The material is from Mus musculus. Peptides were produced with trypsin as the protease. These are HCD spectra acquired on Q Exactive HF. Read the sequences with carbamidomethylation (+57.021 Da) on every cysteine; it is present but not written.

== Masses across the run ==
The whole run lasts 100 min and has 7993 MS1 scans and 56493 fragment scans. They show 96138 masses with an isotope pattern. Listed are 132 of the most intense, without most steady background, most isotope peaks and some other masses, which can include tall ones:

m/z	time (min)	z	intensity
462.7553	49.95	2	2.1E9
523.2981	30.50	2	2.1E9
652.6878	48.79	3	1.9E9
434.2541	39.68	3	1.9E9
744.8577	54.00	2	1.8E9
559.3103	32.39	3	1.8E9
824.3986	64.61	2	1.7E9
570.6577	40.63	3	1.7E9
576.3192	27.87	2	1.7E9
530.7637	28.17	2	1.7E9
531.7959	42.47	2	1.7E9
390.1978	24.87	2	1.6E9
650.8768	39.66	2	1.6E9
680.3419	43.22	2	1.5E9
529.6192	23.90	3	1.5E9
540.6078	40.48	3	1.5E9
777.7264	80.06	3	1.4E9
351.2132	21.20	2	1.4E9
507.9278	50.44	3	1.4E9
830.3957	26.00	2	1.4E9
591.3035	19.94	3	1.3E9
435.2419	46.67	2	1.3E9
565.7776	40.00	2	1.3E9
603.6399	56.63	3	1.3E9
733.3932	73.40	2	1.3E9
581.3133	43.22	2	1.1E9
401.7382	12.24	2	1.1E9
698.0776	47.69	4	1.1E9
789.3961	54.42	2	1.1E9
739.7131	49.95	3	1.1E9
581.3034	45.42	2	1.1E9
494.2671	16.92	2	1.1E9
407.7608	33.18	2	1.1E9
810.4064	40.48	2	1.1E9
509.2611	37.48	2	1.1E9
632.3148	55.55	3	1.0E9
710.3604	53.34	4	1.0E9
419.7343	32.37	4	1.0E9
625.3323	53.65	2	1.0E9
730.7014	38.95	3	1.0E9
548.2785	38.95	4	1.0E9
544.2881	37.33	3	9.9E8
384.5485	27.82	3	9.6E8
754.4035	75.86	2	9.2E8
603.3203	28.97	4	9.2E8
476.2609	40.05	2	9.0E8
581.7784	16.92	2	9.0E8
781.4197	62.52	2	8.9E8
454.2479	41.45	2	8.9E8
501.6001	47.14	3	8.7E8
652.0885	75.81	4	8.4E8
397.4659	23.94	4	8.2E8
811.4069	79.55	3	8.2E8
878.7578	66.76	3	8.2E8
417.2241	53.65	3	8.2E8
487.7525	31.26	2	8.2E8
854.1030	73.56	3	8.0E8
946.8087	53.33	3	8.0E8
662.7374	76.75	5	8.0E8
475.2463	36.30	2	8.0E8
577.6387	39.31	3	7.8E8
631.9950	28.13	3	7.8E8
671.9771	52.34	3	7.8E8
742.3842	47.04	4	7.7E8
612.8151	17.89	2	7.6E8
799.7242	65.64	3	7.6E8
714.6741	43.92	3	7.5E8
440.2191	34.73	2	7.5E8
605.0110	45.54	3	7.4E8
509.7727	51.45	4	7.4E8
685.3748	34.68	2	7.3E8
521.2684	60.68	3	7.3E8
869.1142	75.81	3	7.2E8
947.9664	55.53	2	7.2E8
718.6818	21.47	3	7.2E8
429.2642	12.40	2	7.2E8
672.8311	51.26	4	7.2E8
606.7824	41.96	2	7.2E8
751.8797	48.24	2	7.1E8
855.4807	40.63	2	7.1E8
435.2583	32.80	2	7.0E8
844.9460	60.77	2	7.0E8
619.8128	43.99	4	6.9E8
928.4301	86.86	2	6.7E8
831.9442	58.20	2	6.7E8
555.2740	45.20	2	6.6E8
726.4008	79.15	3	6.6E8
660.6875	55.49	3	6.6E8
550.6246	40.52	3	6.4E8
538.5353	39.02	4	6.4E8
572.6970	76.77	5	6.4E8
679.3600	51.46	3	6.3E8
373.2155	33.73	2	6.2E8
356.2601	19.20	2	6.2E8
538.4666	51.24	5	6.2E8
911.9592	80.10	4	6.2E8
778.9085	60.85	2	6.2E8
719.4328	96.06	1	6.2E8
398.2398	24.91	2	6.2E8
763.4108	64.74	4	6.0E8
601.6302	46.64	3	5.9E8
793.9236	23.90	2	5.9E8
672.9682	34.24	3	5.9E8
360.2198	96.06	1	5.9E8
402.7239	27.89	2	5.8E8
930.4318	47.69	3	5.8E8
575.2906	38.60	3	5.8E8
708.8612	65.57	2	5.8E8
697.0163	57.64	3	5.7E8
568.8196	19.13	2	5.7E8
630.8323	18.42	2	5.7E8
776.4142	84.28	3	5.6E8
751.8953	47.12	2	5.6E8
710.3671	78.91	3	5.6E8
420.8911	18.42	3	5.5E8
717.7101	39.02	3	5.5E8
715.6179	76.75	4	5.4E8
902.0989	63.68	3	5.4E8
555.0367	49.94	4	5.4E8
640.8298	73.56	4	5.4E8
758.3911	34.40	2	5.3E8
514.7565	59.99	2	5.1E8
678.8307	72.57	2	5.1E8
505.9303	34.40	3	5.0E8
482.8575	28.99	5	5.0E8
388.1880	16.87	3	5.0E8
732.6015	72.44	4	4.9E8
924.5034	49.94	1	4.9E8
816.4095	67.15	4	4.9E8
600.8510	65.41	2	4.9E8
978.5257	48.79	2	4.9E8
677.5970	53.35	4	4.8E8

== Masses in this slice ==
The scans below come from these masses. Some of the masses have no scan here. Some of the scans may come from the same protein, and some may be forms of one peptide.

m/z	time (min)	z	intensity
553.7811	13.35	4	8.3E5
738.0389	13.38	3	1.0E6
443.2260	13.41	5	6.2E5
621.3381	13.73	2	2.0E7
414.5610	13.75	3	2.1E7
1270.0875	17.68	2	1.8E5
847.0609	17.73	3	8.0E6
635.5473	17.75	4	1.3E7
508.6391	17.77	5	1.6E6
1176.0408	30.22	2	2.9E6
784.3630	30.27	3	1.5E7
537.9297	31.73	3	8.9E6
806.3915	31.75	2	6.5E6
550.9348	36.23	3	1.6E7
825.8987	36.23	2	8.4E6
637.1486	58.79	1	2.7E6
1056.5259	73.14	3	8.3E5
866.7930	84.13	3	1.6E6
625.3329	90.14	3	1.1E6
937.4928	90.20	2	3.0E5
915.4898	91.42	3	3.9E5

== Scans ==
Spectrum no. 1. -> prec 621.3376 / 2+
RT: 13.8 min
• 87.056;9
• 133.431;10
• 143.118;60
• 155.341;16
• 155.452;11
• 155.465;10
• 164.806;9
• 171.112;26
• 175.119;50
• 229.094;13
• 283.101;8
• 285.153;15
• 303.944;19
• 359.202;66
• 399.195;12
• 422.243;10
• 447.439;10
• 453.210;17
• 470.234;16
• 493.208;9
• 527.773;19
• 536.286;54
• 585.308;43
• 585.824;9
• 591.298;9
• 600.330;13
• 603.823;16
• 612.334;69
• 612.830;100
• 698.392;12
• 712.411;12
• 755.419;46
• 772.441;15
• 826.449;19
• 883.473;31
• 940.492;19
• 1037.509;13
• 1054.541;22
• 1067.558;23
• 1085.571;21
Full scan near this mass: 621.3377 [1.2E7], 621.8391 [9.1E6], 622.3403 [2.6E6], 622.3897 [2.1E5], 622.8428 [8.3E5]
Match: AVNNAGISRPSR
Match probability: 0.99
Protein: Myomesin 2 (Myom2, Q14BI5)
Fragment ions: 612.830 [parent-NH3++]; 612.334 [parent-H2O++]; 359.202 [y3]; 143.118 [a2]; 536.286 [y10++]; 175.119 [y1]; 755.419 [y7-NH3]; 585.308 [y5-NH3]; 883.473 [b9]; 171.112 [b2]; 1067.558 [b11]; 1054.541 [y10-NH3]; 940.492 [y9-NH3]; 527.773 [y10-NH3++]; 826.449 [y8-NH3]; 453.210 [b5-NH3]; 470.234 [b5]; 772.441 [y7]; 285.153 [b3]; 229.094 [internal NN]; 698.392 [y6-NH3]; 399.195 [b4]; 422.243 [y8++]; 585.824 [y11++]; 87.056 [imm. N]

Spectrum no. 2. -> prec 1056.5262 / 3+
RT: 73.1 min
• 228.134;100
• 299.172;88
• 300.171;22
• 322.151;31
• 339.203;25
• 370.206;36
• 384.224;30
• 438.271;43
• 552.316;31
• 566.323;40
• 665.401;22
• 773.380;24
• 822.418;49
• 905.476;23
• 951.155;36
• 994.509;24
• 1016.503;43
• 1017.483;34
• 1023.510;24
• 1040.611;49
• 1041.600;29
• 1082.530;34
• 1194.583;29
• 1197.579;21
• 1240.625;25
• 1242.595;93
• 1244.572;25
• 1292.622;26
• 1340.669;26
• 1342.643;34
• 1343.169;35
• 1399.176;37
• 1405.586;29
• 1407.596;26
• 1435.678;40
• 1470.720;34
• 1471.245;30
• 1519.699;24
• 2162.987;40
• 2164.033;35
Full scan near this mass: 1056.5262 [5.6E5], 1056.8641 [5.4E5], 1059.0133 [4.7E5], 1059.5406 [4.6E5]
Match: VQAALTVPSHPYGITLLN(+0.98)CDGHSMTLGWK
Match probability: 0.30
Alternative assignments: another sequence or form (0.70)
Protein: Myomesin 2 (Myom2, Q14BI5), if the peptide is right
Fragment ions: 228.134 [b2]; 299.172 [b3]; 822.418 [y7]; 1016.503 [y9]; 566.323 [b6-H2O]; 370.206 [b4]; 2164.033 [y19]; 1343.169 [y24++]; 1082.530 [y19++]; 1470.720 [y27++]; 322.151 [internal PSH]; 384.224 [internal QAAL]; 1194.583 [y21++]; 1292.622 [y23++]; 1023.510 [y28+++]; 665.401 [b7-H2O]

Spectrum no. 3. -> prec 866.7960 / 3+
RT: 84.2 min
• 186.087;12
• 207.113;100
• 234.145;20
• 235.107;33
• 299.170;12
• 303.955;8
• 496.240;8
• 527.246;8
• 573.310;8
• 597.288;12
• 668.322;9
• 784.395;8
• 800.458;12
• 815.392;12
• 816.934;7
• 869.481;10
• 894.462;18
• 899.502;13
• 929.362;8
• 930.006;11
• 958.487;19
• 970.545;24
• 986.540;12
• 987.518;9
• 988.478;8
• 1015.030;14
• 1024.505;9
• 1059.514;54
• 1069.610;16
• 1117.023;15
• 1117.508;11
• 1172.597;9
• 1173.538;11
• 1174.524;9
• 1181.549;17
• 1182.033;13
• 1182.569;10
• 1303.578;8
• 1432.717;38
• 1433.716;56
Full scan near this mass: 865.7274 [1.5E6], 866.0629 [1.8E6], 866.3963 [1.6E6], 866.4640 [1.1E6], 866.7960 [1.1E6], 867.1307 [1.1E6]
Match: VPSENVLGEVGDGFKVAVNILNNGR with an M+1 precursor
Match probability: 0.90
Protein: Very long-chain specific acyl-CoA dehydrogenase, mitochondrial (Acadvl, P50544)
Fragment ions: 970.545 [y9]; 1069.610 [y10]; 899.502 [y8]; 986.540 [y19++]; 930.006 [y18++]; 527.246 [b5]; 573.310 [y5]

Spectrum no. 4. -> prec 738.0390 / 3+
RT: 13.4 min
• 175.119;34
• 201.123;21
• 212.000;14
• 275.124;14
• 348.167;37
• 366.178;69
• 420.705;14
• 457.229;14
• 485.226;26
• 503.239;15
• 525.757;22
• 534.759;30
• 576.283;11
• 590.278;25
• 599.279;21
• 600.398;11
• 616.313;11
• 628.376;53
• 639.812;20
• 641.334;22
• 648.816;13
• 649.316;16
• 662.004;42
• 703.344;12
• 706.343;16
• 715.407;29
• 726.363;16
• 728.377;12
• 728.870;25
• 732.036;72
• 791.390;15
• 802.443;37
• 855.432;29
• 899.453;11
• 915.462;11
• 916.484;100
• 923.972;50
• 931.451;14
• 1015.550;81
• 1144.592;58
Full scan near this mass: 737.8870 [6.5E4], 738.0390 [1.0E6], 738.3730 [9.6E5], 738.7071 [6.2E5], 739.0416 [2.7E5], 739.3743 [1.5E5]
Match: EVHHKNWHEVNSSPVKER
Match probability: 0.99
Protein: Myomesin 2 (Myom2, Q14BI5)
Fragment ions: 916.484 [y8]; 1015.550 [y9]; 732.036 [parent-H2O+++]; 366.178 [b3]; 1144.592 [y10]; 628.376 [y5]; 923.972 [y15++]; 662.004 [y16+++]; 348.167 [b3-H2O]; 802.443 [y7]; 175.119 [y1]; 534.759 [b8++]; 855.432 [y14++]; 715.407 [y6]; 485.226 [b4-H2O]; 590.278 [b9-H2O++]; 641.334 [y11++]; 525.757 [b8-H2O++]; 201.123 [a2]; 599.279 [b9++]; 639.812 [b10-H2O++]; 649.316 [b10++ isotope]; 791.390 [y13++]; 503.239 [b4]; 275.124 [internal HH]; 931.451 [b7]; 457.229 [b7-H2O++]; 648.816 [b10++]; 915.462 [y15-NH3++]; 616.313 [y15+++]; 899.453 [y8-NH3]

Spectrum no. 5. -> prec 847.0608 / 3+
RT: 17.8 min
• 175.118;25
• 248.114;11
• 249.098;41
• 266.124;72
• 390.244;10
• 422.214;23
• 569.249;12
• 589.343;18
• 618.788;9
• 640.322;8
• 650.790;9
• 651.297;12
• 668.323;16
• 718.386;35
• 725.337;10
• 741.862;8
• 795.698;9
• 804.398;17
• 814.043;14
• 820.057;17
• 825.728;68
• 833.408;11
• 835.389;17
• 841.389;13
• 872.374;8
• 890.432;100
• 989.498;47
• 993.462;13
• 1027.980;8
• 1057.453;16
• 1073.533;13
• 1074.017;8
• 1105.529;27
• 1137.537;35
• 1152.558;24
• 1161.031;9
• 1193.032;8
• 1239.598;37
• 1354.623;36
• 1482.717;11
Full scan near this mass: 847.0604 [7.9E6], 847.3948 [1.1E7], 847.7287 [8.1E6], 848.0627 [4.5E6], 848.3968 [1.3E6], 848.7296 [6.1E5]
Match: HQGVM(+15.99)VGM(+15.99)GQKDSYVGDEAQSKR
Match probability: 0.99
Protein: Actin, alpha skeletal muscle (Acta1, P68134) (or a close relative)
Fragment ions: 890.432 [y8]; 266.124 [b2]; 825.728 [parent-CH4SO+++]; 989.498 [y9]; 249.098 [b2-NH3]; 1239.598 [y11]; 1354.623 [y12]; 718.386 [y6]; 1137.537 [y21++]; 1105.529 [y21-CH4SO++]; 175.118 [y1]; 1152.558 [y10]; 422.214 [b4]; 589.343 [y5]; 1057.453 [b10]; 668.323 [b6]; 841.389 [parent-NH3+++]; 993.462 [b10-CH4SO]; 651.297 [b6-NH3]; 569.249 [b5]; 248.114 [b2-H2O]; 1482.717 [y13]; 833.408 [y7]; 390.244 [y3]; 725.337 [b7]; 650.790 [b12++]; 872.374 [b8]; 640.322 [a6]; 1193.032 [y22-NH3++]; 741.862 [y13++]

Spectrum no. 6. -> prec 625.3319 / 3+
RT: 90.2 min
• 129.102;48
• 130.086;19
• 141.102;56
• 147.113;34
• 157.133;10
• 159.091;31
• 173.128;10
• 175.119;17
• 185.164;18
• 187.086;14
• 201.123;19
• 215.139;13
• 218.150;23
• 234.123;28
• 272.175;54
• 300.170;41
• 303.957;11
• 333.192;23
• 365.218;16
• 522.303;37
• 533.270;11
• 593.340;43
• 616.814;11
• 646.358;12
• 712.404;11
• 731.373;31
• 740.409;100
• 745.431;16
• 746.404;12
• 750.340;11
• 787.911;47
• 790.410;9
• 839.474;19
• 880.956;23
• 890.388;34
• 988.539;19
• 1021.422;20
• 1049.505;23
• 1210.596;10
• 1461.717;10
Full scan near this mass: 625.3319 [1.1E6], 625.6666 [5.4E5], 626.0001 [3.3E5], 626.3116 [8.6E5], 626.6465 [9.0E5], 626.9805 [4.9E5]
Match: IWISNGGLADIFTVFAK and a sodium ion in place of a proton (+21.982 Da), position not fixed by the fragments
Match probability: 0.90
Protein: Very long-chain specific acyl-CoA dehydrogenase, mitochondrial (Acadvl, P50544)
Fragment ions: 272.175 [a2]; 129.102 [y1-H2O]; 787.911 [y15++]; 300.170 [b2]; 147.113 [y1]; 731.373 [y14++]; 159.091 [imm. W]; 880.956 [y16++]; 218.150 [y2]; 1049.505 [b10]; 201.123 [y2-NH3]; 130.086 [y1-NH3]; 365.218 [y3]; 712.404 [y6]

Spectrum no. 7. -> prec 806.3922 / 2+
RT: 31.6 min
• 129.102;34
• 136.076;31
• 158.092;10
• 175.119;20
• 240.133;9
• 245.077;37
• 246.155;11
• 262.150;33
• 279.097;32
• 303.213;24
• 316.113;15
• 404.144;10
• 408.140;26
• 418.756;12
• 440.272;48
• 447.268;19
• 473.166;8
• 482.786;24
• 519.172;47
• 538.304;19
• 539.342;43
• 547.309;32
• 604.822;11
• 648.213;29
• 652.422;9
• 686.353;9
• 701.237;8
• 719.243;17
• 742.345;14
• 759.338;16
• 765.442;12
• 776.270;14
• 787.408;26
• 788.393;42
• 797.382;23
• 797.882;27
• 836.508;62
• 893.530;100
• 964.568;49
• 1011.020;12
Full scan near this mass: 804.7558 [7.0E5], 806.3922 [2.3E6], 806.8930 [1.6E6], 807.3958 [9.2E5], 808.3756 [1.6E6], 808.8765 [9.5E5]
Match: (-17.03)-QEYDEAGPSIVHRK
Match probability: 0.99
Protein: Actin, alpha skeletal muscle (Acta1, P68134) (or a close relative)
Fragment ions: 893.530 [y8]; 836.508 [y7]; 964.568 [y9]; 440.272 [y3]; 519.172 [b4]; 539.342 [y4]; 245.077 [internal DE]; 129.102 [y1-H2O]; 547.309 [y10++]; 279.097 [internal YD]; 136.076 [imm. Y]; 648.213 [b5]; 797.882 [parent-NH3++]; 408.140 [internal EYD]; 303.213 [y2]; 482.786 [y9++]; 797.382 [parent-H2O++]; 538.304 [y10-H2O++]; 447.268 [y8++]; 719.243 [b6]; 316.113 [internal DEA]; 776.270 [b7]; 418.756 [y7++]; 604.822 [y11++]; 404.144 [b3]; 686.353 [y12++]; 652.422 [y5]; 701.237 [b6-H2O]

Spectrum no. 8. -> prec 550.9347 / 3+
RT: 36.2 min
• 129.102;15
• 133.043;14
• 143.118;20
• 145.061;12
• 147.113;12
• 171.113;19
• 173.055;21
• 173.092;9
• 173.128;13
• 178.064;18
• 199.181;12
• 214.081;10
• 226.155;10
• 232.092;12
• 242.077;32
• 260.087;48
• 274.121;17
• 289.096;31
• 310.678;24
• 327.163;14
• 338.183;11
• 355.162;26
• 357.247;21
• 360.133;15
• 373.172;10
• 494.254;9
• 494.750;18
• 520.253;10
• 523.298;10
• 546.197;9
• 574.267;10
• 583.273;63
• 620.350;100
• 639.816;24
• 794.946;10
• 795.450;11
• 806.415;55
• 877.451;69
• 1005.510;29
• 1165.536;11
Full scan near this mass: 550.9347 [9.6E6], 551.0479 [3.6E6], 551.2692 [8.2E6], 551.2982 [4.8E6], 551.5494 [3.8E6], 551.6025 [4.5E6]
Match: DGSLICQAGEPGKYR
Match probability: 0.99
Protein: Myomesin 2 (Myom2, Q14BI5)
Fragment ions: 620.350 [y5]; 877.451 [y8]; 583.273 [y10++]; 806.415 [y7]; 260.087 [b3]; 242.077 [b3-H2O]; 289.096 [internal CQ]; 1005.510 [y9]; 355.162 [b4-H2O]; 639.816 [y11++]; 310.678 [y5++]; 173.055 [b2]; 494.750 [y9-NH3++]; 274.121 [internal IC]; 360.133 [internal CQA]; 133.043 [imm. C(cam)]; 232.092 [a3]; 145.061 [a2]; 1165.536 [y10]; 338.183 [y2]; 523.298 [y4]; 373.172 [b4]; 574.267 [y10-H2O++]; 494.254 [y9-H2O++]

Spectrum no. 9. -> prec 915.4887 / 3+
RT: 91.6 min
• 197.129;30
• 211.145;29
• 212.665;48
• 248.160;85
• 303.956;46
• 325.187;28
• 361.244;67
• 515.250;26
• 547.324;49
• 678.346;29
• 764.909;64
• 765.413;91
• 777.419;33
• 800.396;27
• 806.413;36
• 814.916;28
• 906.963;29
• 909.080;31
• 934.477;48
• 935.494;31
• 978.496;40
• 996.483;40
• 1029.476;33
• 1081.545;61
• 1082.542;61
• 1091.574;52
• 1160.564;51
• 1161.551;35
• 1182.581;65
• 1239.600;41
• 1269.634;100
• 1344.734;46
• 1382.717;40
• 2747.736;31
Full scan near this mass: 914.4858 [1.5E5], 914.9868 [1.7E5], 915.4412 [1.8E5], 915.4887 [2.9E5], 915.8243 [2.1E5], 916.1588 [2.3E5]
Match: KYSVWIGGSILASLSTFQQMWITK
Match probability: 0.99
Protein: Actin, alpha skeletal muscle (Acta1, P68134)
Fragment ions: 1269.634 [y10]; 248.160 [y2]; 361.244 [y3]; 1182.581 [y9]; 1082.542 [y8 isotope]; 1081.545 [y8]; 1091.574 [b10]; 547.324 [y4]; 934.477 [y7]; 1344.734 [b13-H2O]; 978.496 [b9]; 1382.717 [y11]; 806.413 [y6]; 777.419 [b6]

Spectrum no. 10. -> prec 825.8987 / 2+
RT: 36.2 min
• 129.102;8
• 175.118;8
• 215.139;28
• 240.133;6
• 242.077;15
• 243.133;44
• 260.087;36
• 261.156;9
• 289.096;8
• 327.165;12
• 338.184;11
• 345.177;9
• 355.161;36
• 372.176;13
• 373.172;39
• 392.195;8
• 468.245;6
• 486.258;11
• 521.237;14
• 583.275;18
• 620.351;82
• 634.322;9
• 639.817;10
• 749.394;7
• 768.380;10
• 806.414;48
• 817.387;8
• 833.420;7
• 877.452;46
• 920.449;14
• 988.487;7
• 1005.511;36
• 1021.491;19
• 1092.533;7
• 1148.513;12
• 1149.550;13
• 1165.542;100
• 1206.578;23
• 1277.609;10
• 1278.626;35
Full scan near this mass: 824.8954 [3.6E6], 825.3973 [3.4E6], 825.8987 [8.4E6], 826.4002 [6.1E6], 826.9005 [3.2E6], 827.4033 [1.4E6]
The same neutral mass as scan 8, in a different charge state and at about the same time. The peaks in common include scan 8's y2, y5, y7, y8, y9, y10, y10++ and y11++.
Match: DGSLICQAGEPGKYR
Match probability: 0.99
Protein: Myomesin 2 (Myom2, Q14BI5)
Fragment ions: 1165.542 [y10]; 620.351 [y5]; 806.414 [y7]; 877.452 [y8]; 373.172 [b4]; 260.087 [b3]; 1005.511 [y9]; 355.161 [b4-H2O]; 1278.626 [y11]; 583.275 [y10++]; 242.077 [b3-H2O]; 1148.513 [y10-NH3]; 338.184 [y2]; 486.258 [b5]; 768.380 [y14++]; 639.817 [y11++]; 345.177 [a4]; 175.118 [y1]; 289.096 [internal CQ]; 817.387 [parent-NH3++]; 749.394 [y6]; 988.487 [y9-NH3]; 468.245 [b5-H2O]
Another precursor seems to contribute: LEEAGGATSAQIEMNK/2 at m/z 824.90, with 243.133 [b2]; 261.156 [y2]; 372.176 [b3]; 392.195 [y3]; 521.237 [y4]; 634.322 [y5]; 833.420 [y7]; 920.449 [y8]; 1021.491 [y9]; 1092.533 [y10]; 1149.550 [y11]; 1206.578 [y12]; 1277.609 [y13]

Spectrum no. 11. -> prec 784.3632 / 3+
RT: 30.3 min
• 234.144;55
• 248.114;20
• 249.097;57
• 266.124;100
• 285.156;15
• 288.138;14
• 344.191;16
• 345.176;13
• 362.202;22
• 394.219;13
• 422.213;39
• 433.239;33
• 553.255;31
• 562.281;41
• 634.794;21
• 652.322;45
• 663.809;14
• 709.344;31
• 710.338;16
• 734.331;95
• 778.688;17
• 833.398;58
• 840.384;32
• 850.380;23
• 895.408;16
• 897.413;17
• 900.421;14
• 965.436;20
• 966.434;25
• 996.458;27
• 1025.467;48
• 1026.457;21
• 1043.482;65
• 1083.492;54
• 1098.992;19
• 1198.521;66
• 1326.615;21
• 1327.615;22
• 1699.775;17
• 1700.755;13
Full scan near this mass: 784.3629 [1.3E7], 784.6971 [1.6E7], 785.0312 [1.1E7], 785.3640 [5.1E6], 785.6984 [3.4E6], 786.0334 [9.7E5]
Compared with scan 5, this peptide measures about 188.09 Da lighter. Recurring here: that scan's b2 and b4. Moved by the same mass, divided by the ion's charge: that scan's y21++ to 1043.482 (y20++ here).
Match: HQGVMVGMGQKDSYVGDEAQSK
Match probability: 0.99
Protein: Actin, alpha skeletal muscle (Acta1, P68134) (or a close relative)
Fragment ions: 266.124 [b2]; 734.331 [y7]; 1198.521 [y11]; 1043.482 [y20++]; 833.398 [y8]; 249.097 [b2-NH3]; 234.144 [y2]; 1083.492 [y10]; 1025.467 [b10]; 652.322 [b6]; 562.281 [y5]; 422.213 [b4]; 433.239 [y4]; 840.384 [b8]; 709.344 [b7]; 553.255 [b5]; 996.458 [y9]; 850.380 [y16++]; 362.202 [y3]; 1327.615 [y12 isotope]; 1326.615 [y12]; 634.794 [b12++]; 965.436 [y18++]; 248.114 [b2-H2O]; 1098.992 [y21-NH3++]; 897.413 [b9]; 778.688 [parent-NH3+++]; 895.408 [b17++]; 344.191 [y3-H2O]; 285.156 [internal QGV]; 663.809 [y12++]; 288.138 [internal GVM]; 345.176 [y3-NH3]; 394.219 [a4]

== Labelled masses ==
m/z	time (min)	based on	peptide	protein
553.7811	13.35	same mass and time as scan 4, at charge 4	EVHHKNWHEVNSSPVKER	Myom2
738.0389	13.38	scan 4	EVHHKNWHEVNSSPVKER	Myom2
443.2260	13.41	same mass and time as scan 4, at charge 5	EVHHKNWHEVNSSPVKER	Myom2
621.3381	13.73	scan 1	AVNNAGISRPSR	Myom2
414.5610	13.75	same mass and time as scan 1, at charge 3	AVNNAGISRPSR	Myom2
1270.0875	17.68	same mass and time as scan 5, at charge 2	HQGVM(+15.99)VGM(+15.99)GQKDSYVGDEAQSKR	Acta1 (or a close relative)
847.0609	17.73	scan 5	HQGVM(+15.99)VGM(+15.99)GQKDSYVGDEAQSKR	Acta1 (or a close relative)
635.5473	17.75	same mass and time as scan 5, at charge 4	HQGVM(+15.99)VGM(+15.99)GQKDSYVGDEAQSKR	Acta1 (or a close relative)
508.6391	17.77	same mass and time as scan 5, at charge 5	HQGVM(+15.99)VGM(+15.99)GQKDSYVGDEAQSKR	Acta1 (or a close relative)
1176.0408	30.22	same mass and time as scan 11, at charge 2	HQGVMVGMGQKDSYVGDEAQSK	Acta1 (or a close relative)
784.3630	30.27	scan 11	HQGVMVGMGQKDSYVGDEAQSK	Acta1 (or a close relative)
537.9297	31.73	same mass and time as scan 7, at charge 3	(-17.03)-QEYDEAGPSIVHRK	Acta1 (or a close relative)
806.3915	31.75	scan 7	(-17.03)-QEYDEAGPSIVHRK	Acta1 (or a close relative)
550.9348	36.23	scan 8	DGSLICQAGEPGKYR	Myom2
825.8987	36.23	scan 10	DGSLICQAGEPGKYR	Myom2
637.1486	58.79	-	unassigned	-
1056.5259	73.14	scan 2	VQAALTVPSHPYGITLLN(+0.98)CDGHSMTLGWK (only a guess)	Myom2, if the peptide is right
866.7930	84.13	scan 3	VPSENVLGEVGDGFKVAVNILNNGR with an M+1 precursor	Acadvl
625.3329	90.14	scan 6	IWISNGGLADIFTVFAK with a sodium ion in place of a proton (+21.982 Da) (unlocalised)	Acadvl
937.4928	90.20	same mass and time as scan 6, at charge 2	IWISNGGLADIFTVFAK + a sodium ion in place of a proton (+21.982 Da) (site open)	Acadvl
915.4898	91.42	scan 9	KYSVWIGGSILASLSTFQQMWITK	Acta1

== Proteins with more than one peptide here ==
- Scans 1, 4, 8 and 10: 3 peptides of Myomesin 2 (Myom2, Q14BI5). These scans cover residues 190-204, 459-470 and 751-768 of its 1463 residues. Scan 2 may belong here too.
- Scans 3 and 6: 2 peptides of Very long-chain specific acyl-CoA dehydrogenase, mitochondrial (Acadvl, P50544). These scans cover residues 249-265 and 318-342 of its 656 residues.
- Scans 5, 7, 9 and 11: 4 peptides of Actin, alpha skeletal muscle (Acta1, P68134). These scans cover residues 42-64 and 338-375 of its 377 residues. 3 of the peptides could also come from a close relative.